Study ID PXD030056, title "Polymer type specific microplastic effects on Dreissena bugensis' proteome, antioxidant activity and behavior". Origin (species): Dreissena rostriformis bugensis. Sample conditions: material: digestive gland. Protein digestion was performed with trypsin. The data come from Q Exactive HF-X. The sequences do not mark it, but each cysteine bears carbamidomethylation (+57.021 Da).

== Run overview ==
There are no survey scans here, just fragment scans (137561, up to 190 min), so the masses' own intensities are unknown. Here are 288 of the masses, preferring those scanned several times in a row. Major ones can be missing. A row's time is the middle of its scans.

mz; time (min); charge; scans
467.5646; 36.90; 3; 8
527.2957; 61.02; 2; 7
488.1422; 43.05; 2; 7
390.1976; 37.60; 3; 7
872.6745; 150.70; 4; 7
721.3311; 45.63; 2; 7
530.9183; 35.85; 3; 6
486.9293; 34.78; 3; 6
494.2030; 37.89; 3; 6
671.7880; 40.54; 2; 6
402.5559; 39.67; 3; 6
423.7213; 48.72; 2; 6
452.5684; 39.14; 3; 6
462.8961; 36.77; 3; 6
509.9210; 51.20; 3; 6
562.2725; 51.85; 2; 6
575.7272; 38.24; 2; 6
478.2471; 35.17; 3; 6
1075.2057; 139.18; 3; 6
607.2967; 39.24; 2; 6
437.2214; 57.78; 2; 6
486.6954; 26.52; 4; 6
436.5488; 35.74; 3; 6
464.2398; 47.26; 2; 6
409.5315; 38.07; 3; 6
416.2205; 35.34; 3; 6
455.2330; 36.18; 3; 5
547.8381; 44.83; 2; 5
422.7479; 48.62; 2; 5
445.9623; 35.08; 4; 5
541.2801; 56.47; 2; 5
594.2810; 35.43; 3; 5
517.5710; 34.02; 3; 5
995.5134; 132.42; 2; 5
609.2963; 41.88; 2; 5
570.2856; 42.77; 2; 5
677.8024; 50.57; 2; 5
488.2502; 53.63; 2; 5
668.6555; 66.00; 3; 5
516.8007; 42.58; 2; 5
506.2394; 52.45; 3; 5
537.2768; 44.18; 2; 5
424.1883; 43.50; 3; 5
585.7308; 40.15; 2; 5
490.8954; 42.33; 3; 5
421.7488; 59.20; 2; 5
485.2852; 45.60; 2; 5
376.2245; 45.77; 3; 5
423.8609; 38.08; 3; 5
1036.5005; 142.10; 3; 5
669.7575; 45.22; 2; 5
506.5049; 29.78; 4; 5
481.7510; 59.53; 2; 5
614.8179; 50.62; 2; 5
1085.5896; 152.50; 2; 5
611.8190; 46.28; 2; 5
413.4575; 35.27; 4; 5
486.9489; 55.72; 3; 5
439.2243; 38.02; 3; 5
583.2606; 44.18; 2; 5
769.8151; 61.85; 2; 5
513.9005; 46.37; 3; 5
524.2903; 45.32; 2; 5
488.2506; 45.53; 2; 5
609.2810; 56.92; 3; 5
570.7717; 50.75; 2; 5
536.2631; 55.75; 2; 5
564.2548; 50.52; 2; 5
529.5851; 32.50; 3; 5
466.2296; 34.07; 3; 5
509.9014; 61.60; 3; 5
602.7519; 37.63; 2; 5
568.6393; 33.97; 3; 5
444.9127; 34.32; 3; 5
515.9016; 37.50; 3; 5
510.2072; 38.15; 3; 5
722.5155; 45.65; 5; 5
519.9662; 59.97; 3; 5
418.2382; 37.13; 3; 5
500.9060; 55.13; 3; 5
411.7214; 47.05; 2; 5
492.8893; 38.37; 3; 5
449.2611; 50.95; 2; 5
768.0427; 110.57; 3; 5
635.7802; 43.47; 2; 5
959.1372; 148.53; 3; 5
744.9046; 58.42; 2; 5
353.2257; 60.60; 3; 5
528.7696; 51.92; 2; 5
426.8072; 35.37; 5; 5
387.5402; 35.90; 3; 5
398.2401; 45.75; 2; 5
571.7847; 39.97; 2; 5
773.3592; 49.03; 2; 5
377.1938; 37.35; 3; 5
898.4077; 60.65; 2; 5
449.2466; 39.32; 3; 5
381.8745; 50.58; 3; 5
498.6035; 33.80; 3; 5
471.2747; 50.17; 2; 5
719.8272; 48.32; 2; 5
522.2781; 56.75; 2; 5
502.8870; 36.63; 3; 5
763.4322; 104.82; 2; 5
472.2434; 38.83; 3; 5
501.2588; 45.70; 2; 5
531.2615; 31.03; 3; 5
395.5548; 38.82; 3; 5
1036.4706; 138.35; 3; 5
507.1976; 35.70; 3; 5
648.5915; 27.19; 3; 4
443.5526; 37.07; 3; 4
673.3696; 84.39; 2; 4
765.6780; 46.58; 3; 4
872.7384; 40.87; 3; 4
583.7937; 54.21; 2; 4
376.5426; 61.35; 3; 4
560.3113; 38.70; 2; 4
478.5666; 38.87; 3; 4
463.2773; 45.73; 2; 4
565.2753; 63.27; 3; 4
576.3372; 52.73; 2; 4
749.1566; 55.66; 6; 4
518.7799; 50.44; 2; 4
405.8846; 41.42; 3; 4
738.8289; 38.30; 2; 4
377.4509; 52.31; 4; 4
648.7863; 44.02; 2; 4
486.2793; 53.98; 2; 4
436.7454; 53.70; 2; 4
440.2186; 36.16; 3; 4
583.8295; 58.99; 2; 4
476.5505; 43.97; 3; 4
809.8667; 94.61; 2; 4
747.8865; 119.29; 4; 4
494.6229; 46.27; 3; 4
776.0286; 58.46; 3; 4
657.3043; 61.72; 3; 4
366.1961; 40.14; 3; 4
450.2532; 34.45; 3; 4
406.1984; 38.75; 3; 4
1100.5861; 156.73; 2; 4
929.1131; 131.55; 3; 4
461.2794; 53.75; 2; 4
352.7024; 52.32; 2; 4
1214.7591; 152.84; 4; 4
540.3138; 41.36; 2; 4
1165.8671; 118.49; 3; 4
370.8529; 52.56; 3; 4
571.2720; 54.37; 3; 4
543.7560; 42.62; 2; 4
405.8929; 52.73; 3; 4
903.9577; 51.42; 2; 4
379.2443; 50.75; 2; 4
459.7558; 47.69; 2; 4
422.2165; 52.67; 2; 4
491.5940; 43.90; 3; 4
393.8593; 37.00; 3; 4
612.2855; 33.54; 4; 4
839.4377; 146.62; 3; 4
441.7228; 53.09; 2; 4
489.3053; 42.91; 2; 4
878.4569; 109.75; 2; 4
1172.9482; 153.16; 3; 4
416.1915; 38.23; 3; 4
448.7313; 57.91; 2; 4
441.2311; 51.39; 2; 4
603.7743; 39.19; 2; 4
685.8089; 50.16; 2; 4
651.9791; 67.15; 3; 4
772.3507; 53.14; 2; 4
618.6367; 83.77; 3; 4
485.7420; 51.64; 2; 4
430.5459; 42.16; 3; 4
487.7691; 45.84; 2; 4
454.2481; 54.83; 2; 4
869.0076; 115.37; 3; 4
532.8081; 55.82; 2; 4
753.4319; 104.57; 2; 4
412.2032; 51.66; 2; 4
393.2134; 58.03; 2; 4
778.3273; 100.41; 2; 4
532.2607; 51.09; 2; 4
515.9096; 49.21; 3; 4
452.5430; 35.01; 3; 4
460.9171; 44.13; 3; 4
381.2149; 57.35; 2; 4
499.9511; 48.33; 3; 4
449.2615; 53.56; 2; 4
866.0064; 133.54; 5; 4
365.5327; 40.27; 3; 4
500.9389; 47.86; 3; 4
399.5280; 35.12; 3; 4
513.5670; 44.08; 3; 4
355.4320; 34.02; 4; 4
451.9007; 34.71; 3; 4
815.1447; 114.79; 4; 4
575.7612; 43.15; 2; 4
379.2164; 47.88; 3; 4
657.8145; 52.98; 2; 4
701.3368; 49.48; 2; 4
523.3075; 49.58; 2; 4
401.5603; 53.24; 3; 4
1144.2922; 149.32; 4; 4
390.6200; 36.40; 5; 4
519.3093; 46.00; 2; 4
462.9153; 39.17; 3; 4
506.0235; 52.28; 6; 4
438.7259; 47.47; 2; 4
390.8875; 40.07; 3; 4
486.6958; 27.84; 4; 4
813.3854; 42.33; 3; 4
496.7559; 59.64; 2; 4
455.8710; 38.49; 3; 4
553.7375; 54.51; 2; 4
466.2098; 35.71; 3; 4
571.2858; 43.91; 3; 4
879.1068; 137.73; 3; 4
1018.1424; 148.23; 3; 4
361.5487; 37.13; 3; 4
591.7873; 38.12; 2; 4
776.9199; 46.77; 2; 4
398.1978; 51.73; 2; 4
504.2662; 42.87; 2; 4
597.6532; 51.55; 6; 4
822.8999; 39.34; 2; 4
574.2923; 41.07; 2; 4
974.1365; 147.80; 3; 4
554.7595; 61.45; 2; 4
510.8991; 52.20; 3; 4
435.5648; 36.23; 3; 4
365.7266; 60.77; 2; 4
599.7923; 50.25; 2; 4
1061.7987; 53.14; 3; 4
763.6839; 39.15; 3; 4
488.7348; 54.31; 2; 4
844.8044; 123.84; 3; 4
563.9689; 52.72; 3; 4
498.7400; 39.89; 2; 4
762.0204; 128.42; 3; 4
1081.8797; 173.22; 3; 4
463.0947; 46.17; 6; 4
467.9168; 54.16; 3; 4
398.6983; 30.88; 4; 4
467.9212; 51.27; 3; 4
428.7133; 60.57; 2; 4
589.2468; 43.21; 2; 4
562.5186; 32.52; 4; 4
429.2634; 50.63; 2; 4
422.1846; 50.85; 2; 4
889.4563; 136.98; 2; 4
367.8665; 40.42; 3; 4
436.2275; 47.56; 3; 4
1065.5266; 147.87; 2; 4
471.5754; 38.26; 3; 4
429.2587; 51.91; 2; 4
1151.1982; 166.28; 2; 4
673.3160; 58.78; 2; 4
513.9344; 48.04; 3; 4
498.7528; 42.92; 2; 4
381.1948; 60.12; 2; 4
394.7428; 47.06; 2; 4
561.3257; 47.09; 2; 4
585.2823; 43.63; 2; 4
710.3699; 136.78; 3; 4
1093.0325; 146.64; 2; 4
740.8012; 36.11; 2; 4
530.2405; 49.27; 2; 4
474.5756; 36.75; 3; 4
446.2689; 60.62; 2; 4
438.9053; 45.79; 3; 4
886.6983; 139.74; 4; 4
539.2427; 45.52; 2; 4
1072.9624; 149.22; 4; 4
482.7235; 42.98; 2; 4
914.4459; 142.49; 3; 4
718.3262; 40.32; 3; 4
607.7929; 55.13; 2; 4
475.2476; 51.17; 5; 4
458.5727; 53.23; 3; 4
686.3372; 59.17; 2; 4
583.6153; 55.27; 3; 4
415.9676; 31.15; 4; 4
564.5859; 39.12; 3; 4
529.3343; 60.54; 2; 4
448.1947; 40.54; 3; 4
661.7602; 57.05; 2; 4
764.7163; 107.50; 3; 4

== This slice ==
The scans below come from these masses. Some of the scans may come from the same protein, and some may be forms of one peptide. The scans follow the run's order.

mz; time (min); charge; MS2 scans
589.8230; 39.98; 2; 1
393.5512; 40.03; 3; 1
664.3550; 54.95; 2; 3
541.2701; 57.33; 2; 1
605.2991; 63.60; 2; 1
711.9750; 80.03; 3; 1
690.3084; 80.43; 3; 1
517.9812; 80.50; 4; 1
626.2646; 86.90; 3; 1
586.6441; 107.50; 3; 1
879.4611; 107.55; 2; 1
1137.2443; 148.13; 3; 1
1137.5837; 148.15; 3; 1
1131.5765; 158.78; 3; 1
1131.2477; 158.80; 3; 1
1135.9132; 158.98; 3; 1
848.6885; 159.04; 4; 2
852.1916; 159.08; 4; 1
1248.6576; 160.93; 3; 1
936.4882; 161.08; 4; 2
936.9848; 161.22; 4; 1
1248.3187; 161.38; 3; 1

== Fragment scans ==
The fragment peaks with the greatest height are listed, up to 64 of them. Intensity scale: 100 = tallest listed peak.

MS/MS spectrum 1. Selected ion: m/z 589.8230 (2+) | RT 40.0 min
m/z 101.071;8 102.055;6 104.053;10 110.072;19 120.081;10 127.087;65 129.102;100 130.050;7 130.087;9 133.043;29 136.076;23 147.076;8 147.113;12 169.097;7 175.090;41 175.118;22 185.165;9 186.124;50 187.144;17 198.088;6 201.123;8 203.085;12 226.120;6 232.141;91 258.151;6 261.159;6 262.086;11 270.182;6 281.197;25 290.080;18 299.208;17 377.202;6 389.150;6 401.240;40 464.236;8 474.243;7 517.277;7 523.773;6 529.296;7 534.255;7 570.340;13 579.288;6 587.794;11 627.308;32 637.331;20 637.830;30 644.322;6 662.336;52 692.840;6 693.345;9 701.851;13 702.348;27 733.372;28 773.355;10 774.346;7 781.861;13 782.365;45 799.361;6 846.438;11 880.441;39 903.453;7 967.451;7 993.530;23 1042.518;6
Matched peaks:
| m/z | ion |
|---|---|
| 147.113 | y1 |
| 377.202 | y3 |
| 464.236 | y4 |
| 662.336 | y6 |
| 733.372 | y7 |
| 880.441 | y8 |
| 993.530 | y9 |
| 186.124 | b2 |
| 299.208 | b3 |
| 129.102 | y1-H2O |
| 130.087 | y1-NH3 |
| 644.322 | y6-H2O |
| 169.097 | b2-NH3 |
| 281.197 | b3-H2O |
| 102.055 | immonium E |
| 120.081 | immonium F |
Proposed peptide: GKLFAPTSTEK
Chance of being right: 99%
Alternative assignments: n/a
Source protein: NADP-dependent oxidoreductase domain-containing protein (DPMN_057833, A0A9D4HCP2, Dreissena polymorpha)

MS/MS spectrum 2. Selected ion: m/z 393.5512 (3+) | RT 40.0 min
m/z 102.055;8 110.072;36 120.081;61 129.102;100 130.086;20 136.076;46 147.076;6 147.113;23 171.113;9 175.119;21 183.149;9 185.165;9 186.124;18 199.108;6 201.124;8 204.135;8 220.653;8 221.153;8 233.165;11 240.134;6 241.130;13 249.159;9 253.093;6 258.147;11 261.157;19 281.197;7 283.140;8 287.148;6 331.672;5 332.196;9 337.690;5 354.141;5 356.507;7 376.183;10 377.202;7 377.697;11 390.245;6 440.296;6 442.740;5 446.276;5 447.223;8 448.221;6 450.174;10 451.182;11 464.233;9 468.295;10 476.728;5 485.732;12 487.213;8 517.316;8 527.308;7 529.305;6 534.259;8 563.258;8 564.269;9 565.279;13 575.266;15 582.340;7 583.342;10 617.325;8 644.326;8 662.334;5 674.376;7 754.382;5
The same neutral mass as scan 1, at another charge and at about the same time. Shared peaks include that scan's b2, y1, y3, y4 and y6.
Matched peaks:
| m/z | ion |
|---|---|
| 147.113 | y1 |
| 377.202 | y3 |
| 464.233 | y4 |
| 565.279 | y5 |
| 283.140 | y5 2+ |
| 662.334 | y6 |
| 331.672 | y6 2+ |
| 186.124 | b2 |
| 446.276 | b4 |
| 517.316 | b5 |
| 129.102 | y1-H2O |
| 130.086 | y1-NH3 |
| 258.147 | y2-H2O |
| 644.326 | y6-H2O |
| 281.197 | b3-H2O |
| 332.196 | internal LFA |
| 102.055 | immonium E |
| 120.081 | immonium F |
Proposed peptide: GKLFAPTSTEK
Chance of being right: 99%
Alternative assignments: n/a
Source protein: NADP-dependent oxidoreductase domain-containing protein (DPMN_057833, A0A9D4HCP2, Dreissena polymorpha)

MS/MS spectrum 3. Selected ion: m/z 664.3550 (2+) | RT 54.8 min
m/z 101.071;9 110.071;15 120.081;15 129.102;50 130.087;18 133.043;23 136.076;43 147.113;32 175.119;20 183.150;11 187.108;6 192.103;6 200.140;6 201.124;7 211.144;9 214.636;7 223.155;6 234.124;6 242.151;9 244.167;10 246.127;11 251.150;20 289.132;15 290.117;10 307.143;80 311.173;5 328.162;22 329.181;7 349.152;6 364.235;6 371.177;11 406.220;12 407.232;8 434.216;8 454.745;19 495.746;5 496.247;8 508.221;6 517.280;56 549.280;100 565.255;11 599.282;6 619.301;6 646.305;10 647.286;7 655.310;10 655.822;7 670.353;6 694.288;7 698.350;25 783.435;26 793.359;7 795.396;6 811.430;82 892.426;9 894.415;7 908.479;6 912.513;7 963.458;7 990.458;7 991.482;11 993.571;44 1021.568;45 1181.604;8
Matched peaks:
| m/z | ion |
|---|---|
| 147.113 | y1 |
| 307.143 | y2 |
| 517.280 | y4 |
| 599.282 | b5 |
| 698.350 | b6 |
| 811.430 | b7 |
| 406.220 | b7 2+ |
| 908.479 | b8 |
| 454.745 | b8 2+ |
| 1021.568 | b9 |
| 1181.604 | b10 |
| 129.102 | y1-H2O |
| 130.087 | y1-NH3 |
| 289.132 | y2-H2O |
| 290.117 | y2-NH3 |
| 670.353 | a6 |
| 783.435 | a7 |
| 993.571 | a9 |
| 371.177 | internal PIC |
| 133.043 | immonium C(cam) |
Proposed peptide: SPEREVIPICK
Chance of being right: 99%
Alternative assignments: n/a
Source protein: NADP-dependent oxidoreductase domain-containing protein (DPMN_057833, A0A9D4HCP2, Dreissena polymorpha)

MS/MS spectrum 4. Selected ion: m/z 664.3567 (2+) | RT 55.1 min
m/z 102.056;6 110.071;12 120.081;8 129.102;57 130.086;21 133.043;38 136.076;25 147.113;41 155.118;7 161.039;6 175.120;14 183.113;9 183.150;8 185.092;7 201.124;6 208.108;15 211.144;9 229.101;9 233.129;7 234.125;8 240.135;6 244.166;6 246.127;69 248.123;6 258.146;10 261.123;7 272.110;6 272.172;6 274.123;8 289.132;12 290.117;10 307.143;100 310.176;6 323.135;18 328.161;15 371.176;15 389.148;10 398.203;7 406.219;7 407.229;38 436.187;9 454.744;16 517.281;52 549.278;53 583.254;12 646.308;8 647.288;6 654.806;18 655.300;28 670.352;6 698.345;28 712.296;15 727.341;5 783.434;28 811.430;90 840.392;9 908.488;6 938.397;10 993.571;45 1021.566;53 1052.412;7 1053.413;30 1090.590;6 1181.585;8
The same precursor as scan 3 and at about the same time. Recurring here: that scan's b7 2+, b8, b8 2+, b9, b10, y1, y2 and y4.
Matched peaks:
| m/z | ion |
|---|---|
| 147.113 | y1 |
| 307.143 | y2 |
| 517.281 | y4 |
| 185.092 | b2 |
| 698.345 | b6 |
| 811.430 | b7 |
| 406.219 | b7 2+ |
| 908.488 | b8 |
| 454.744 | b8 2+ |
| 1021.566 | b9 |
| 1181.585 | b10 |
| 129.102 | y1-H2O |
| 130.086 | y1-NH3 |
| 289.132 | y2-H2O |
| 290.117 | y2-NH3 |
| 670.352 | a6 |
| 783.434 | a7 |
| 993.571 | a9 |
| 371.176 | internal PIC |
| 102.056 | immonium E |
| 133.043 | immonium C(cam) |
Proposed peptide: SPEREVIPICK
Chance of being right: 99%
Alternative assignments: n/a
Source protein: NADP-dependent oxidoreductase domain-containing protein (DPMN_057833, A0A9D4HCP2, Dreissena polymorpha)
Further peaks fit a co-eluting peptide: QPNFKEFCEK/2 at m/z 663.81, with y3 436.187, y4 583.254, y5 712.296, y6 840.392

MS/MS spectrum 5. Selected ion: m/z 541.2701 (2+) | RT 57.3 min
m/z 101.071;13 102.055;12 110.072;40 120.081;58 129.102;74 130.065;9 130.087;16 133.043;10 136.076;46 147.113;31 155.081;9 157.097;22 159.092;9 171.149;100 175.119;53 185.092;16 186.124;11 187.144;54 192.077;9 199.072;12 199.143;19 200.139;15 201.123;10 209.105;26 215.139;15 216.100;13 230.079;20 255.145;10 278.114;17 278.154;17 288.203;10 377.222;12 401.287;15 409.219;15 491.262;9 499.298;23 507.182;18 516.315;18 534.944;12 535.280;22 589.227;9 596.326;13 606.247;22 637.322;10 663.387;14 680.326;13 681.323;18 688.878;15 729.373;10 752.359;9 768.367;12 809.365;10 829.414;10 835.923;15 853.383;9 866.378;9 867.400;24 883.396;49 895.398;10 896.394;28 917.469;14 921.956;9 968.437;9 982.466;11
Matched peaks:
| m/z | ion |
|---|---|
| 147.113 | y1 |
| 278.154 | y2 |
| 377.222 | y3 |
| 491.262 | y4 |
| 768.367 | y6 |
| 883.396 | y7 |
| 982.466 | y8 |
| 199.143 | b2 |
| 129.102 | y1-H2O |
| 130.087 | y1-NH3 |
| 866.378 | y7-NH3 |
| 171.149 | a2 |
| 507.182 | internal DNYN |
| 136.076 | immonium Y |
Proposed peptide: VVDNYNVMK
Chance of being right: 99%
Alternative assignments: n/a
Source protein: NADP-dependent oxidoreductase domain-containing protein (DPMN_057833, A0A9D4HCP2, Dreissena polymorpha)

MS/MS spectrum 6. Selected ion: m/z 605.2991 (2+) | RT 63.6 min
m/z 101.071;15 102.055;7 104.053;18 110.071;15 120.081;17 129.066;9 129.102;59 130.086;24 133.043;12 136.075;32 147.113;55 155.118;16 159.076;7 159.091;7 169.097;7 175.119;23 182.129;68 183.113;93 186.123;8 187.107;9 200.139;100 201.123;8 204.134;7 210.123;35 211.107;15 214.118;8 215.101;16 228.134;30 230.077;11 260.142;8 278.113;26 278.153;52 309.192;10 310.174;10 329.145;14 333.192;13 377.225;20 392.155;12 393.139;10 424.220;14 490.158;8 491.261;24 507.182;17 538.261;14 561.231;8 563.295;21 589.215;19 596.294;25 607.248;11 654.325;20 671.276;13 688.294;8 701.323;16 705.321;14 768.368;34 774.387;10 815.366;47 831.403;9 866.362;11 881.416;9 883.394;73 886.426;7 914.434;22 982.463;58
Against scan 5, this peptide measures about 128.06 Da heavier. Recurring here: that scan's y1, y2, y4, y6, y7 and y8.
Matched peaks:
| m/z | ion |
|---|---|
| 147.113 | y1 |
| 278.153 | y2 |
| 491.261 | y4 |
| 654.325 | y5 |
| 768.368 | y6 |
| 883.394 | y7 |
| 982.463 | y8 |
| 228.134 | b2 |
| 129.102 | y1-H2O |
| 130.086 | y1-NH3 |
| 260.142 | y2-H2O |
| 866.362 | y7-NH3 |
| 210.123 | b2-H2O |
| 211.107 | b2-NH3 |
| 309.192 | b3-H2O |
| 310.174 | b3-NH3 |
| 424.220 | b4-H2O |
| 538.261 | b5-H2O |
| 701.323 | b6-H2O |
| 815.366 | b7-H2O |
| 914.434 | b8-H2O |
| 101.071 | a1 |
| 200.139 | a2 |
| 596.294 | parent-H2O 2+ |
| 186.123 | internal NV-CO |
| 187.107 | internal VD-CO |
| 214.118 | internal NV |
| 215.101 | internal VD |
| 230.077 | internal DN |
| 278.113 | internal NY |
| 329.145 | internal VDN |
| 392.155 | internal NYN |
| 393.139 | internal DNY |
| 507.182 | internal DNYN |
| 104.053 | immonium M |
| 136.075 | immonium Y |
Proposed peptide: QVVDNYNVMK
Chance of being right: 99%
Alternative assignments: n/a
Source protein: NADP-dependent oxidoreductase domain-containing protein (DPMN_057833, A0A9D4HCP2, Dreissena polymorpha)

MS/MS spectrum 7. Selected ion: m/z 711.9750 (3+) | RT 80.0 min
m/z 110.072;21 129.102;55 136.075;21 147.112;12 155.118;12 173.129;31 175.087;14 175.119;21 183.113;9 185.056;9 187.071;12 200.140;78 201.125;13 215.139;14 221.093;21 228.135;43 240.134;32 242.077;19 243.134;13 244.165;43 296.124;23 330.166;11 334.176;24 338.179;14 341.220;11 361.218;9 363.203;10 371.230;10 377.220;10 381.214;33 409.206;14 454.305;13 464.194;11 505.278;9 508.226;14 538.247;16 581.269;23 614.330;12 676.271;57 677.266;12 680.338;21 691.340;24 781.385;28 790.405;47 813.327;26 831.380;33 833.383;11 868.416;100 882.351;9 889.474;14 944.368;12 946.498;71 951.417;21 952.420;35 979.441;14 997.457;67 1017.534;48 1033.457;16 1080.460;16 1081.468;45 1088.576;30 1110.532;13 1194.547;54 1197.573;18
Matched peaks:
| m/z | ion |
|---|---|
| 464.194 | y3 |
| 676.271 | y5 |
| 813.327 | y6 |
| 944.368 | y7 |
| 882.351 | y14 2+ |
| 371.230 | b3 |
| 240.134 | b2-H2O |
| 110.072 | immonium H |
Proposed peptide: EKLGTTMDQWMHPDRCE
Chance of being right: 90%
Alternative assignments: n/a
Source protein: NADP-dependent oxidoreductase domain-containing protein (DPMN_057833, A0A9D4HCP2, Dreissena polymorpha)
Further peaks fit a co-eluting peptide: YGLAAGVVTNDVSR/2 at m/z 711.37, with y1 175.119, b2 221.093, b3 334.176, y3 361.218, y6 691.340, y7 790.405, y8 889.474, b10 946.498, y10 1017.534, y11 1088.576

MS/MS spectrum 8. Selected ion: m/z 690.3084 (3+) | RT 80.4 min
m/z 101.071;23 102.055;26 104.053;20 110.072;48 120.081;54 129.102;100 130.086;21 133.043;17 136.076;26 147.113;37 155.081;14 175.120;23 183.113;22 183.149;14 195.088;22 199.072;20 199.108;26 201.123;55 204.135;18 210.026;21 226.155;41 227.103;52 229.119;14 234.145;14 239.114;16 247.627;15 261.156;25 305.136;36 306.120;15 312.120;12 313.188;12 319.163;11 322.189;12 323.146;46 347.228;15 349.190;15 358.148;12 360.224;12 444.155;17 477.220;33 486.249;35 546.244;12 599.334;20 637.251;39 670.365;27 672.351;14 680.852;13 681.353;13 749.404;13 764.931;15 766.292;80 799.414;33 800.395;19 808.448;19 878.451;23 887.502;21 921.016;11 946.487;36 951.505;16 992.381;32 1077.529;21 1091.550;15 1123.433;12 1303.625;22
Matched peaks:
| m/z | ion |
|---|---|
| 147.113 | y1 |
| 349.190 | y3 |
| 486.249 | y4 |
| 599.334 | y5 |
| 670.365 | y6 |
| 799.414 | y7 |
| 946.487 | y8 |
| 1077.529 | y9 |
| 1303.625 | y11 |
| 195.088 | b2 |
| 323.146 | b3 |
| 477.220 | b5 |
| 239.114 | b5 2+ |
| 637.251 | b6 |
| 766.292 | b7 |
| 992.381 | b9 |
| 1123.433 | b10 |
| 129.102 | y1-H2O |
| 130.086 | y1-NH3 |
| 305.136 | b3-H2O |
| 306.120 | b3-NH3 |
| 155.081 | internal PG |
| 199.108 | internal EP-CO |
| 227.103 | internal EP |
| 322.189 | internal ALH |
| 444.155 | internal PGCE |
| 101.071 | immonium Q |
| 102.055 | immonium E |
| 104.053 | immonium M |
| 110.072 | immonium H |
| 120.081 | immonium F |
| 133.043 | immonium C(cam) |
Proposed peptide: HGQPGCEPEMFEALHAMK
Chance of being right: 99%
Alternative assignments: n/a
Source protein: NADP-dependent oxidoreductase domain-containing protein (DPMN_057833, A0A9D4HCP2, Dreissena polymorpha)

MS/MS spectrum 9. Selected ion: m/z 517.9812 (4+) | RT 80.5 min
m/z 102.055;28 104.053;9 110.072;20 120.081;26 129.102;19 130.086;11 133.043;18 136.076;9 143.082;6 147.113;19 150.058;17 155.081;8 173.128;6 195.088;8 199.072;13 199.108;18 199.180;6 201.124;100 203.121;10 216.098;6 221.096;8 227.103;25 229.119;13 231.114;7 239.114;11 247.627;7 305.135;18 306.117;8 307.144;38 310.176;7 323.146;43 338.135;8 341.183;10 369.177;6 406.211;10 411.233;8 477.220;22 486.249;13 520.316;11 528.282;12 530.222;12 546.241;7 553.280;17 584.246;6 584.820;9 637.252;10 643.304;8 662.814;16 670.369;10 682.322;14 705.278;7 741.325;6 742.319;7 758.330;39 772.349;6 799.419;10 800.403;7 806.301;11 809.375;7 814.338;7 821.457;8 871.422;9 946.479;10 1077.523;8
Same neutral mass as scan 8, in a different charge state and at about the same time. Recurring here: that scan's b5 2+, b6, y1, y4, y6, y7, y8 and y9.
Matched peaks:
| m/z | ion |
|---|---|
| 147.113 | y1 |
| 486.249 | y4 |
| 670.369 | y6 |
| 799.419 | y7 |
| 946.479 | y8 |
| 1077.523 | y9 |
| 195.088 | b2 |
| 323.146 | b3 |
| 477.220 | b5 |
| 239.114 | b5 2+ |
| 637.252 | b6 |
| 129.102 | y1-H2O |
| 130.086 | y1-NH3 |
| 643.304 | y11-H2O 2+ |
| 305.135 | b3-H2O |
| 306.117 | b3-NH3 |
| 102.055 | immonium E |
| 104.053 | immonium M |
| 110.072 | immonium H |
| 120.081 | immonium F |
| 133.043 | immonium C(cam) |
Proposed peptide: HGQPGCEPEMFEALHAMK
Chance of being right: 99%
Alternative assignments: n/a
Source protein: NADP-dependent oxidoreductase domain-containing protein (DPMN_057833, A0A9D4HCP2, Dreissena polymorpha)
Further peaks fit a co-eluting peptide: DIEREDIEFVCK/3 at m/z 518.25, with b2 229.119, y2 307.144, y3 406.211, y4 553.280, y5 682.322, b6 758.330, b7 871.422

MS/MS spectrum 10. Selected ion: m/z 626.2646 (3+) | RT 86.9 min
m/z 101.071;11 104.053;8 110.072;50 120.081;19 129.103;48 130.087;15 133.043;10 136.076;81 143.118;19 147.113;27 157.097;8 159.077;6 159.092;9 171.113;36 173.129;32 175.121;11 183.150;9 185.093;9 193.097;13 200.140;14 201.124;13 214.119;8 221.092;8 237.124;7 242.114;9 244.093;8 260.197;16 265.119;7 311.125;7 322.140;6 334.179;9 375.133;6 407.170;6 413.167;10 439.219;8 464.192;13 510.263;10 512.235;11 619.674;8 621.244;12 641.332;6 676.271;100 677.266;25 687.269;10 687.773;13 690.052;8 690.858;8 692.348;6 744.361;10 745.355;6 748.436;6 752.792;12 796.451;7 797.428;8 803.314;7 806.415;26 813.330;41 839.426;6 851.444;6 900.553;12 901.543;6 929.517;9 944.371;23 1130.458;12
Compared with scan 7, this peptide measures about 257.13 Da lighter. The peaks in common include that scan's y3, y5, y6 and y7.
Matched peaks:
| m/z | ion |
|---|---|
| 464.192 | y3 |
| 676.271 | y5 |
| 813.330 | y6 |
| 407.170 | y6 2+ |
| 944.371 | y7 |
| 1130.458 | y8 |
| 687.269 | y10 2+ |
| 752.792 | y11 2+ |
| 803.314 | y12 2+ |
| 171.113 | b2 |
| 621.244 | y9-NH3 2+ |
| 143.118 | a2 |
| 375.133 | internal MDQ |
| 101.071 | immonium Q |
| 104.053 | immonium M |
| 110.072 | immonium H |
| 133.043 | immonium C(cam) |
| 159.092 | immonium W |
| 687.773 | y10 2+ 13C |
Proposed peptide: LGTTMDQWMHPDRCE
Chance of being right: 99%
Alternative assignments: n/a
Source protein: NADP-dependent oxidoreductase domain-containing protein (DPMN_057833, A0A9D4HCP2, Dreissena polymorpha)

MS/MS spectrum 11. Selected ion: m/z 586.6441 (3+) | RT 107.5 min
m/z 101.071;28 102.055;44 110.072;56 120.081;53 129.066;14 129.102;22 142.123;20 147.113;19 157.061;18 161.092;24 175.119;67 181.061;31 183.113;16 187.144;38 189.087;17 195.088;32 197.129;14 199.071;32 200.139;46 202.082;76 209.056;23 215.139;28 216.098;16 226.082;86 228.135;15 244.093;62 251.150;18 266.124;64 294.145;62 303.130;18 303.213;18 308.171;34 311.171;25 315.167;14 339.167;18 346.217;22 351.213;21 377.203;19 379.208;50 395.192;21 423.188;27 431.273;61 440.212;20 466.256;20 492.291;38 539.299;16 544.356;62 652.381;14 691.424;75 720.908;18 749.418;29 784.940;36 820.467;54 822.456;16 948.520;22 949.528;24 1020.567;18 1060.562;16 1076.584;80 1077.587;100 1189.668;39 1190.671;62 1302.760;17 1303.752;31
Matched peaks: no assignments
Proposed peptide: unidentified

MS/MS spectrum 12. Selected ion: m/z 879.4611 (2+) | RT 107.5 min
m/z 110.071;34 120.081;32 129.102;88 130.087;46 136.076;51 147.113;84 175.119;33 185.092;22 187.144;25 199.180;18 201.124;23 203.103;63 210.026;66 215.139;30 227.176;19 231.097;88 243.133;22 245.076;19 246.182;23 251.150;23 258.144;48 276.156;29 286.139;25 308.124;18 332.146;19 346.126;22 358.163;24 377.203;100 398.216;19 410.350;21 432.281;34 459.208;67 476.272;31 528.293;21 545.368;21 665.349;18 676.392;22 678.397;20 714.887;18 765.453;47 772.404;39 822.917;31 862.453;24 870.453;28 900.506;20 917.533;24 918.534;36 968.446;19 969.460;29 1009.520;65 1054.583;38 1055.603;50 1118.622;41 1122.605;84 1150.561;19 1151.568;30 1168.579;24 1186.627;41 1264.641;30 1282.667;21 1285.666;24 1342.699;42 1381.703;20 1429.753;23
Matched peaks:
| m/z | ion |
|---|---|
| 147.113 | y1 |
| 276.156 | y2 |
| 377.203 | y3 |
| 476.272 | y4 |
| 676.392 | y6 |
| 917.533 | y8 |
| 1054.583 | y9 |
| 215.139 | b2 |
| 459.208 | b4 |
| 968.446 | b8 |
| 1168.579 | b10 |
| 129.102 | y1-H2O |
| 130.087 | y1-NH3 |
| 258.144 | y2-H2O |
| 900.506 | y8-NH3 |
| 1150.561 | b10-H2O |
| 1264.641 | b11-NH3 |
| 187.144 | a2 |
| 870.453 | parent-NH3 2+ |
| 346.126 | internal TDE |
| 358.163 | internal DEL |
| 110.071 | immonium H |
| 918.534 | y8 13C |
| 1151.568 | b10-H2O 13C |
Proposed peptide: ITDELMHQLSLVTEK selected as M+1
Chance of being right: 99%
Alternative assignments: n/a
Source protein: NADP-dependent oxidoreductase domain-containing protein (DPMN_057833, A0A9D4HCP2, Dreissena polymorpha)

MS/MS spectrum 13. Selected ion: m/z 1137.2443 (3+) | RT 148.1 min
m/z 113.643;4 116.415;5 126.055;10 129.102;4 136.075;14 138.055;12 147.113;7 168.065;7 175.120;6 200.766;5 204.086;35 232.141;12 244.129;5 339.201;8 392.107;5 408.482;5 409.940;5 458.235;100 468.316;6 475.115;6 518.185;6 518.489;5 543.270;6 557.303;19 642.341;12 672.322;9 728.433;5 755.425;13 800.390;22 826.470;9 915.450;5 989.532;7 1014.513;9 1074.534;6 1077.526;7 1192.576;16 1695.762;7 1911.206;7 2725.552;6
Matched peaks:
| m/z | ion |
|---|---|
| 175.120 | y1 |
| 232.141 | y2 |
| 458.235 | y4 |
| 557.303 | y5 |
| 672.322 | y6 |
| 800.390 | y7 |
| 1014.513 | y9 |
| 244.129 | b2 |
| 543.270 | b5 |
| 642.341 | b6 |
| 755.425 | b7 |
| 826.470 | b8 |
| 989.532 | b9 |
| 339.201 | internal PLQ |
| 136.075 | immonium Y |
Proposed peptide: DKDIAVLAYSPLQQGLLSGNYM(+15.99)TLQDVPEGR selected as M+2
Chance of being right: 75%
Alternative assignments: DKDIAVLAYSP(+15.99)LQQGLLSGNYMTLQDVPEGR selected as M+2 5%
Source protein: NADP-dependent oxidoreductase domain-containing protein (DPMN_057833, A0A9D4HCP2, Dreissena polymorpha)

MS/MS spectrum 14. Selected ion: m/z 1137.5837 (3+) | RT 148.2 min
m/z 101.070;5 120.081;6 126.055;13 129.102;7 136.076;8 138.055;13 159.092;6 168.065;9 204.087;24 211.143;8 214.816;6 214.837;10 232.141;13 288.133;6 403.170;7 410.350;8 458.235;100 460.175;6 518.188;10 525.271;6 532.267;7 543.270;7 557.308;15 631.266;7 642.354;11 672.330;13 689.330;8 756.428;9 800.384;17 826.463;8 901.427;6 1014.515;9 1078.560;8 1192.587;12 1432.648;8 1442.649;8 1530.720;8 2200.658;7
Matched peaks:
| m/z | ion |
|---|---|
| 232.141 | y2 |
| 458.235 | y4 |
| 557.308 | y5 |
| 672.330 | y6 |
| 800.384 | y7 |
| 1014.515 | y9 |
| 543.270 | b5 |
| 642.354 | b6 |
| 826.463 | b8 |
| 525.271 | b5-H2O |
| 211.143 | internal PL |
| 101.070 | immonium Q |
| 136.076 | immonium Y |
Proposed peptide: DKDIAVLAYSPLQQGLLSGNYM(+15.99)TLQDVPEGR selected as M+3
Chance of being right: 80%
Alternative assignments: DKDIAVLAYSP(+15.99)LQQGLLSGNYMTLQDVPEGR selected as M+3 5%
Source protein: NADP-dependent oxidoreductase domain-containing protein (DPMN_057833, A0A9D4HCP2, Dreissena polymorpha)

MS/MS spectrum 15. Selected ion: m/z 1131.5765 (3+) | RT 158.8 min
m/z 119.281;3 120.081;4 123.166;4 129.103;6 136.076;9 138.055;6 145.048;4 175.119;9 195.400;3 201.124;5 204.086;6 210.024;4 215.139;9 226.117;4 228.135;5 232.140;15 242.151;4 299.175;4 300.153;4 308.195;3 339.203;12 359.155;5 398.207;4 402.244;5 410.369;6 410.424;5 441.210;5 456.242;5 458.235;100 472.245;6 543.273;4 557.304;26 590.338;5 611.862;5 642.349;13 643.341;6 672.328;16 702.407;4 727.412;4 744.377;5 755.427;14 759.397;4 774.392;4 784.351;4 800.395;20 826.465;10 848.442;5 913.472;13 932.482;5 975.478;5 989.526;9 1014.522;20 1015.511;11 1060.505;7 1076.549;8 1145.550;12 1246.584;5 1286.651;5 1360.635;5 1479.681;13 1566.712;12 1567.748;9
Matched peaks:
| m/z | ion |
|---|---|
| 175.119 | y1 |
| 232.140 | y2 |
| 458.235 | y4 |
| 557.304 | y5 |
| 672.328 | y6 |
| 800.395 | y7 |
| 913.472 | y8 |
| 1014.522 | y9 |
| 1145.550 | y10 |
| 1479.681 | y13 |
| 1566.712 | y14 |
| 359.155 | b3 |
| 472.245 | b4 |
| 543.273 | b5 |
| 642.349 | b6 |
| 755.427 | b7 |
| 826.465 | b8 |
| 989.526 | b9 |
| 1076.549 | b10 |
| 441.210 | y4-NH3 |
| 226.117 | b2-H2O |
| 848.442 | b16-NH3 2+ |
| 201.124 | internal LS |
| 215.139 | internal TL |
| 242.151 | internal LQ |
| 300.153 | internal DIA |
| 339.203 | internal PLQ |
| 456.242 | internal LQDV |
| 136.076 | immonium Y |
Proposed peptide: DKDIAVLAYSPLQQGLLSGNYMTLQDVPEGR selected as M+1
Chance of being right: 90%
Alternative assignments: n/a
Source protein: NADP-dependent oxidoreductase domain-containing protein (DPMN_057833, A0A9D4HCP2, Dreissena polymorpha)

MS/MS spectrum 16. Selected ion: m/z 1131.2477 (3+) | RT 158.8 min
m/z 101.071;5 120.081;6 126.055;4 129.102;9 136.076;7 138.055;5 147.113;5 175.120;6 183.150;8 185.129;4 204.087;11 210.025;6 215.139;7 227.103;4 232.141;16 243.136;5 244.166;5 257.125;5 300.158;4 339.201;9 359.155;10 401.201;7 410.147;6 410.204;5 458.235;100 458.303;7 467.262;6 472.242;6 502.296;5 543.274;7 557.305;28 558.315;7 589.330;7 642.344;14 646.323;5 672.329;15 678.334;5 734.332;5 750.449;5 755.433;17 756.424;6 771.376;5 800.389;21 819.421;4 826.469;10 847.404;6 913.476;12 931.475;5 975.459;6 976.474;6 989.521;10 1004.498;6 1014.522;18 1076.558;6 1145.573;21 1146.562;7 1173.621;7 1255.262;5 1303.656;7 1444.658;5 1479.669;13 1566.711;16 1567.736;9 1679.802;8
Matched peaks:
| m/z | ion |
|---|---|
| 175.120 | y1 |
| 232.141 | y2 |
| 458.235 | y4 |
| 557.305 | y5 |
| 672.329 | y6 |
| 800.389 | y7 |
| 913.476 | y8 |
| 1014.522 | y9 |
| 1145.573 | y10 |
| 1479.669 | y13 |
| 1566.711 | y14 |
| 1679.802 | y15 |
| 359.155 | b3 |
| 472.242 | b4 |
| 543.274 | b5 |
| 642.344 | b6 |
| 755.433 | b7 |
| 826.469 | b8 |
| 989.521 | b9 |
| 1076.558 | b10 |
| 1173.621 | b11 |
| 227.103 | b2-NH3 |
| 185.129 | internal IA |
| 215.139 | internal TL |
| 257.125 | internal QQ |
| 300.158 | internal DIA |
| 339.201 | internal PLQ |
| 467.262 | internal PLQQ |
| 101.071 | immonium Q |
| 136.076 | immonium Y |
Proposed peptide: DKDIAVLAYSPLQQGLLSGNYMTLQDVPEGR
Chance of being right: 99%
Alternative assignments: n/a
Source protein: NADP-dependent oxidoreductase domain-containing protein (DPMN_057833, A0A9D4HCP2, Dreissena polymorpha)

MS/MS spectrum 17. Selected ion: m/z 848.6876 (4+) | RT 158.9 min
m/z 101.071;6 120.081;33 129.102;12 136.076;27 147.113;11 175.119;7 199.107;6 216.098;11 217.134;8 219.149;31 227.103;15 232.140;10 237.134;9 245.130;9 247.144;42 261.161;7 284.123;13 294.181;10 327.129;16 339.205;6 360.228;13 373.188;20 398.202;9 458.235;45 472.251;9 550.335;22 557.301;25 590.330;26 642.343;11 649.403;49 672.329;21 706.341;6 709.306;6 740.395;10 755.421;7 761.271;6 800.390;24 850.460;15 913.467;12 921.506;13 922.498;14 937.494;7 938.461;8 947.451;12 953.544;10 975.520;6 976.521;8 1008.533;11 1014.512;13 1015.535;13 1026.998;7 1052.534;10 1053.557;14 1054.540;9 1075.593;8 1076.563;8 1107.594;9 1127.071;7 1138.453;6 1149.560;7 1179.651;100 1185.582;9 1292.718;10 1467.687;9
Same neutral mass as scan 16, in a different charge state and at about the same time. The peaks in common include that scan's y1, y2, y4, y5, y6, y7, y8 and y9.
Matched peaks:
| m/z | ion |
|---|---|
| 175.119 | y1 |
| 232.140 | y2 |
| 458.235 | y4 |
| 557.301 | y5 |
| 672.329 | y6 |
| 800.390 | y7 |
| 913.467 | y8 |
| 1014.512 | y9 |
| 642.343 | b6 |
| 755.421 | b7 |
| 1076.563 | b10 |
| 1149.560 | y21-H2O 2+ |
| 227.103 | b2-NH3 |
| 976.521 | b19-H2O 2+ |
| 284.123 | internal PEG |
| 101.071 | immonium Q |
| 136.076 | immonium Y |
Proposed peptide: DKDIAVLAYSPLQQGLLSGNYMTLQDVPEGR
Chance of being right: 90%
Alternative assignments: n/a
Source protein: NADP-dependent oxidoreductase domain-containing protein (DPMN_057833, A0A9D4HCP2, Dreissena polymorpha)

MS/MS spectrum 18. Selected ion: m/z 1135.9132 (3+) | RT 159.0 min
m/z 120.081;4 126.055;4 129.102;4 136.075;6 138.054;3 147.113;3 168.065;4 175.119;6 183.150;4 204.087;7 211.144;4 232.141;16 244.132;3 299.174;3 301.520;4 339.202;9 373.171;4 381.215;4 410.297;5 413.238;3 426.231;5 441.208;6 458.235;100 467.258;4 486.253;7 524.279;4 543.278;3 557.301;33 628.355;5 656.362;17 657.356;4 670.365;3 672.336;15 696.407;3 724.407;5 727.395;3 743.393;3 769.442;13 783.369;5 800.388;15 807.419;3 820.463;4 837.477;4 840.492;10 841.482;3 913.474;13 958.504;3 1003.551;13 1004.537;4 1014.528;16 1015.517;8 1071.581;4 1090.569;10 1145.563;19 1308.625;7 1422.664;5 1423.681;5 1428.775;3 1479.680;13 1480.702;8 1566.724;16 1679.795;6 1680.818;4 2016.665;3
Matched peaks: no assignments
Proposed peptide: not identified

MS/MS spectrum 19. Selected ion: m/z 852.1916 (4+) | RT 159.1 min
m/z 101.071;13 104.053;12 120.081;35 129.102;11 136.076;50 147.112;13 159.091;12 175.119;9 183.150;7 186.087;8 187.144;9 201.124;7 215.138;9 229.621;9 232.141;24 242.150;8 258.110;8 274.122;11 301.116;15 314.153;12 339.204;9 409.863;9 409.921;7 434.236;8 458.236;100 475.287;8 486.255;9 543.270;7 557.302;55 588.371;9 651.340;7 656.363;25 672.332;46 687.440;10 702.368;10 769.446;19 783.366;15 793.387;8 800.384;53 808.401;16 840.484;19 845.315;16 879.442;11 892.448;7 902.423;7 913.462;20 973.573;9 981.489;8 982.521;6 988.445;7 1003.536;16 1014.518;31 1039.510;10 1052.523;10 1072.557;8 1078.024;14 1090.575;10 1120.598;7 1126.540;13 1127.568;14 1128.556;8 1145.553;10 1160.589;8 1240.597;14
Matched peaks: no assignments
Proposed peptide: no peptide assigned

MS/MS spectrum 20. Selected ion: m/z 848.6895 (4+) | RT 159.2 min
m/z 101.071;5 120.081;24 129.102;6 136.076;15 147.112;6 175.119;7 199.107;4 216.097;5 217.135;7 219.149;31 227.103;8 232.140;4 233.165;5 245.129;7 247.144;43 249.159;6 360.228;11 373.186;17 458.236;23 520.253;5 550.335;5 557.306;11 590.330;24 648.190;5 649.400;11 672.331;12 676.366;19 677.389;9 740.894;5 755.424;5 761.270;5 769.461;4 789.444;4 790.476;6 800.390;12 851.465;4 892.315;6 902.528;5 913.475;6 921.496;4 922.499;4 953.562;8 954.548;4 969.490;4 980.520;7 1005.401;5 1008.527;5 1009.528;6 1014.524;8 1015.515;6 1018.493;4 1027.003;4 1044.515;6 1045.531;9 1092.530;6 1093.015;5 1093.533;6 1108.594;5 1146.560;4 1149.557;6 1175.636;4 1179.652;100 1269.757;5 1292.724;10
Same precursor as scan 17 and at about the same time. Recurring here: scan 17's y1, y2, y4, y5, y6, y7, y8 and y9.
Matched peaks:
| m/z | ion |
|---|---|
| 175.119 | y1 |
| 232.140 | y2 |
| 458.236 | y4 |
| 557.306 | y5 |
| 672.331 | y6 |
| 800.390 | y7 |
| 913.475 | y8 |
| 1014.524 | y9 |
| 755.424 | b7 |
| 1044.515 | y19-H2O 2+ |
| 227.103 | b2-NH3 |
| 101.071 | immonium Q |
| 136.076 | immonium Y |
Proposed peptide: DKDIAVLAYSPLQQGLLSGNYMTLQDVPEGR
Chance of being right: 90%
Alternative assignments: n/a
Source protein: NADP-dependent oxidoreductase domain-containing protein (DPMN_057833, A0A9D4HCP2, Dreissena polymorpha)

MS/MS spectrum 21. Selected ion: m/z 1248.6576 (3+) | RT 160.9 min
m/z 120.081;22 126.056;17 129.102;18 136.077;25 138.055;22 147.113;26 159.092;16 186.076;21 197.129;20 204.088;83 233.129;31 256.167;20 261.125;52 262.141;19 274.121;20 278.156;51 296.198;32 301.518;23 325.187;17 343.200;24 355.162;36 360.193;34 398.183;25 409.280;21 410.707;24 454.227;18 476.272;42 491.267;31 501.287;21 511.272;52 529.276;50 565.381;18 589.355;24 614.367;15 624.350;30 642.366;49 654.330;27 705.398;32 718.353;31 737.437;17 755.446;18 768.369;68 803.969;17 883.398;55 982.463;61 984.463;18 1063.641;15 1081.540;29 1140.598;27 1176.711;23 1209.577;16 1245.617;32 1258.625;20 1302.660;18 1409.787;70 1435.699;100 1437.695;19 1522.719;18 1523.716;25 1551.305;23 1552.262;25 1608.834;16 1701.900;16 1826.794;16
Matched peaks:
| m/z | ion |
|---|---|
| 147.113 | y1 |
| 278.156 | y2 |
| 491.267 | y4 |
| 654.330 | y5 |
| 768.369 | y6 |
| 883.398 | y7 |
| 982.463 | y8 |
| 1081.540 | y9 |
| 1209.577 | y10 |
| 1435.699 | y12 |
| 718.353 | y12 2+ |
| 1522.719 | y13 |
| 1826.794 | y16 |
| 1245.617 | y22 2+ |
| 1551.305 | y27 2+ |
| 256.167 | b3 |
| 343.200 | b4 |
| 529.276 | b5 |
| 642.366 | b6 |
| 755.446 | b7 |
| 1140.598 | b10 |
| 1409.787 | b12 |
| 705.398 | b12 2+ |
| 129.102 | y1-H2O |
| 261.125 | y2-NH3 |
| 360.193 | y3-NH3 |
| 325.187 | b4-H2O |
| 511.272 | b5-H2O |
| 624.350 | b6-H2O |
| 737.437 | b7-H2O |
| 614.367 | a6 |
| 197.129 | internal PV |
| 274.121 | internal SW |
| 296.198 | internal PVV |
| 355.162 | internal PEQ |
| 409.280 | internal PVVI |
| 454.227 | internal PEQV |
| 136.077 | immonium Y |
| 159.092 | immonium W |
| 1523.716 | y13 13C |
Proposed peptide: AALSWILQQEIRPVVIVGCSSPEQVVDNYNVMK selected as M+1
Chance of being right: 90%
Alternative assignments: n/a
Source protein: NADP-dependent oxidoreductase domain-containing protein (DPMN_057833, A0A9D4HCP2, Dreissena polymorpha)

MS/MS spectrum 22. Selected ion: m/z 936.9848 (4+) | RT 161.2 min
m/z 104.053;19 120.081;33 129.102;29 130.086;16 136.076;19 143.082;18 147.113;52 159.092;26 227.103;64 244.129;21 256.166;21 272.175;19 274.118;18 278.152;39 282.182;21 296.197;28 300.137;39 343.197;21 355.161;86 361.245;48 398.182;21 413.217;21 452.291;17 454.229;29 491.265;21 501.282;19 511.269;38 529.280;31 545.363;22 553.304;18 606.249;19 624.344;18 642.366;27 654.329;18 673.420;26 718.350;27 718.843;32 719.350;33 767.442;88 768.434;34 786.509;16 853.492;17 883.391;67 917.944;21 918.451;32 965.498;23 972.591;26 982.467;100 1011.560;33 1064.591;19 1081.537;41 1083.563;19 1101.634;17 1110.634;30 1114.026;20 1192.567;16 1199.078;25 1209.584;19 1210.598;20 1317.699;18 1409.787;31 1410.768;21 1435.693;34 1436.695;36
Matched peaks:
| m/z | ion |
|---|---|
| 147.113 | y1 |
| 278.152 | y2 |
| 491.265 | y4 |
| 654.329 | y5 |
| 883.391 | y7 |
| 982.467 | y8 |
| 1081.537 | y9 |
| 1209.584 | y10 |
| 1435.693 | y12 |
| 718.350 | y12 2+ |
| 143.082 | b2 |
| 256.166 | b3 |
| 343.197 | b4 |
| 529.280 | b5 |
| 642.366 | b6 |
| 1011.560 | b9 |
| 1409.787 | b12 |
| 129.102 | y1-H2O |
| 130.086 | y1-NH3 |
| 1192.567 | y10-NH3 |
| 511.269 | b5-H2O |
| 624.344 | b6-H2O |
| 501.282 | a5 |
| 296.197 | internal PVV |
| 355.161 | internal PEQ |
| 454.229 | internal PEQV |
| 104.053 | immonium M |
| 136.076 | immonium Y |
| 159.092 | immonium W |
| 1210.598 | y10 13C |
| 1436.695 | y12 13C |
Proposed peptide: AALSWILQQEIRPVVIVGCSSPEQVVDNYNVMK selected as M+2
Chance of being right: 60%
Alternative assignments: AALSWILQQ(+0.98)EIRPVVIVGCSSPEQVVDNYNVMK selected as M+1 20%; AALSWILQ(+0.98)QEIRPVVIVGCSSPEQVVDNYNVMK selected as M+1 20%
Source protein: NADP-dependent oxidoreductase domain-containing protein (DPMN_057833, A0A9D4HCP2, Dreissena polymorpha)

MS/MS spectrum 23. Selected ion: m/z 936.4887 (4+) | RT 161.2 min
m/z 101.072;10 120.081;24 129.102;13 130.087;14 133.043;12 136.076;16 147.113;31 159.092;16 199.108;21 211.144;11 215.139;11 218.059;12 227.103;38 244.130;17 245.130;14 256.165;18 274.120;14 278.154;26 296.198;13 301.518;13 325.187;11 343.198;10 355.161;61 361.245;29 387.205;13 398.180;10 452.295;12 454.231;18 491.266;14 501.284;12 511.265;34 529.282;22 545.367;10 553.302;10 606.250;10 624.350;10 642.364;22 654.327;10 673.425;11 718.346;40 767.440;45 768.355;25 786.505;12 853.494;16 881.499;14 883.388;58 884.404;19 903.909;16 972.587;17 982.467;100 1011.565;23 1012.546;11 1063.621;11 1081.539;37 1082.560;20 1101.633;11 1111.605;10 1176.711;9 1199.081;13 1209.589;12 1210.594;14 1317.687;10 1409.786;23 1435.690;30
Compared with scan 6, this peptide measures about 2533.34 Da heavier. Recurring here: that scan's y1, y2, y4, y5, y7 and y8.
Matched peaks:
| m/z | ion |
|---|---|
| 147.113 | y1 |
| 278.154 | y2 |
| 491.266 | y4 |
| 654.327 | y5 |
| 883.388 | y7 |
| 982.467 | y8 |
| 1081.539 | y9 |
| 1209.589 | y10 |
| 1435.690 | y12 |
| 718.346 | y12 2+ |
| 256.165 | b3 |
| 343.198 | b4 |
| 529.282 | b5 |
| 642.364 | b6 |
| 1011.565 | b9 |
| 1409.786 | b12 |
| 129.102 | y1-H2O |
| 130.087 | y1-NH3 |
| 325.187 | b4-H2O |
| 511.265 | b5-H2O |
| 624.350 | b6-H2O |
| 501.284 | a5 |
| 199.108 | internal PE-CO |
| 218.059 | internal GC |
| 227.103 | internal PE |
| 274.120 | internal SW |
| 296.198 | internal PVV |
| 355.161 | internal PEQ |
| 387.205 | internal LSW |
| 452.295 | internal RPVV |
| 454.231 | internal PEQV |
| 553.302 | internal PEQVV |
| 101.072 | immonium Q |
| 133.043 | immonium C(cam) |
| 136.076 | immonium Y |
| 159.092 | immonium W |
| 1210.594 | y10 13C |
Proposed peptide: AALSWILQQEIRPVVIVGCSSPEQVVDNYNVMK
Chance of being right: 90%
Alternative assignments: n/a
Source protein: NADP-dependent oxidoreductase domain-containing protein (DPMN_057833, A0A9D4HCP2, Dreissena polymorpha)

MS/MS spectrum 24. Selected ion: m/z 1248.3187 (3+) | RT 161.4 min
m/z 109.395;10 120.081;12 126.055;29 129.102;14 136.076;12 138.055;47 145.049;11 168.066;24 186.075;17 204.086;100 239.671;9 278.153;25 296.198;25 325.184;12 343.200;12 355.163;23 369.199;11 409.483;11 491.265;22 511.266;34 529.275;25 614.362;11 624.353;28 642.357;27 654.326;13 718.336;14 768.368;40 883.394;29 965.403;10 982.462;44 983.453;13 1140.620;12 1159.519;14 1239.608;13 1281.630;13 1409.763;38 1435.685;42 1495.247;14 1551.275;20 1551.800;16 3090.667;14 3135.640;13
Same neutral mass as scan 23, at another charge and at about the same time. The peaks in common include scan 23's b12, y2, y4, y5, y7, y8, y12 and y12 2+.
Matched peaks:
| m/z | ion |
|---|---|
| 278.153 | y2 |
| 491.265 | y4 |
| 654.326 | y5 |
| 768.368 | y6 |
| 883.394 | y7 |
| 982.462 | y8 |
| 1435.685 | y12 |
| 718.336 | y12 2+ |
| 1551.275 | y27 2+ |
| 343.200 | b4 |
| 529.275 | b5 |
| 642.357 | b6 |
| 1409.763 | b12 |
| 129.102 | y1-H2O |
| 325.184 | b4-H2O |
| 511.266 | b5-H2O |
| 624.353 | b6-H2O |
| 614.362 | a6 |
| 296.198 | internal PVV |
| 136.076 | immonium Y |
Proposed peptide: AALSWILQQEIRPVVIVGCSSPEQVVDNYNVMK
Chance of being right: 90%
Alternative assignments: n/a
Source protein: NADP-dependent oxidoreductase domain-containing protein (DPMN_057833, A0A9D4HCP2, Dreissena polymorpha)

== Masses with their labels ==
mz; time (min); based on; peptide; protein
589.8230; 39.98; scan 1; GKLFAPTSTEK; NADP-dependent oxidoreductase domain-containing protein (A0A9D4HCP2)
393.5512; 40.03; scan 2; GKLFAPTSTEK; NADP-dependent oxidoreductase domain-containing protein (A0A9D4HCP2)
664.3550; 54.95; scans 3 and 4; SPEREVIPICK; NADP-dependent oxidoreductase domain-containing protein (A0A9D4HCP2)
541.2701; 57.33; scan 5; VVDNYNVMK; NADP-dependent oxidoreductase domain-containing protein (A0A9D4HCP2)
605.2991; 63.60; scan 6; QVVDNYNVMK; NADP-dependent oxidoreductase domain-containing protein (A0A9D4HCP2)
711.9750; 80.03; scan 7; EKLGTTMDQWMHPDRCE; NADP-dependent oxidoreductase domain-containing protein (A0A9D4HCP2)
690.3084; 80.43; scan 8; HGQPGCEPEMFEALHAMK; NADP-dependent oxidoreductase domain-containing protein (A0A9D4HCP2)
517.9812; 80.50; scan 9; HGQPGCEPEMFEALHAMK; NADP-dependent oxidoreductase domain-containing protein (A0A9D4HCP2)
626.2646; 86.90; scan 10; LGTTMDQWMHPDRCE; NADP-dependent oxidoreductase domain-containing protein (A0A9D4HCP2)
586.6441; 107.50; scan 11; unknown; -
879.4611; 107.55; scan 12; ITDELMHQLSLVTEK selected as M+1; NADP-dependent oxidoreductase domain-containing protein (A0A9D4HCP2)
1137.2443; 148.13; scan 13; DKDIAVLAYSPLQQGLLSGNYM(+15.99)TLQDVPEGR selected as M+2 (site uncertain); NADP-dependent oxidoreductase domain-containing protein (A0A9D4HCP2)
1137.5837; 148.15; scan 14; DKDIAVLAYSPLQQGLLSGNYM(+15.99)TLQDVPEGR selected as M+3 (site uncertain); NADP-dependent oxidoreductase domain-containing protein (A0A9D4HCP2)
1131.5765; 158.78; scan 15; DKDIAVLAYSPLQQGLLSGNYMTLQDVPEGR selected as M+1; NADP-dependent oxidoreductase domain-containing protein (A0A9D4HCP2)
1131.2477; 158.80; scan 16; DKDIAVLAYSPLQQGLLSGNYMTLQDVPEGR; NADP-dependent oxidoreductase domain-containing protein (A0A9D4HCP2)
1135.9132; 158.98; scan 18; unknown; -
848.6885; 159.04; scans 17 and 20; DKDIAVLAYSPLQQGLLSGNYMTLQDVPEGR; NADP-dependent oxidoreductase domain-containing protein (A0A9D4HCP2)
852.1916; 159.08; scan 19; unknown; -
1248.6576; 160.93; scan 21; AALSWILQQEIRPVVIVGCSSPEQVVDNYNVMK selected as M+1; NADP-dependent oxidoreductase domain-containing protein (A0A9D4HCP2)
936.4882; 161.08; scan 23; AALSWILQQEIRPVVIVGCSSPEQVVDNYNVMK; NADP-dependent oxidoreductase domain-containing protein (A0A9D4HCP2)
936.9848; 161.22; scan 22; AALSWILQQEIRPVVIVGCSSPEQVVDNYNVMK selected as M+2 (uncertain); NADP-dependent oxidoreductase domain-containing protein (A0A9D4HCP2)
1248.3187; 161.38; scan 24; AALSWILQQEIRPVVIVGCSSPEQVVDNYNVMK; NADP-dependent oxidoreductase domain-containing protein (A0A9D4HCP2)

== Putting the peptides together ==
- Scans 1, 2, 3, 4, 5, 6, 7, 8, 9, 10, 12, 13, 14, 15, 16, 17, 20, 21, 22, 23 and 24: 10 peptides of NADP-dependent oxidoreductase domain-containing protein (DPMN_057833, A0A9D4HCP2, Dreissena polymorpha). These scans cover residues 183-224, 268-278, 281-298, 311-358 and 361-377 of its 377 residues.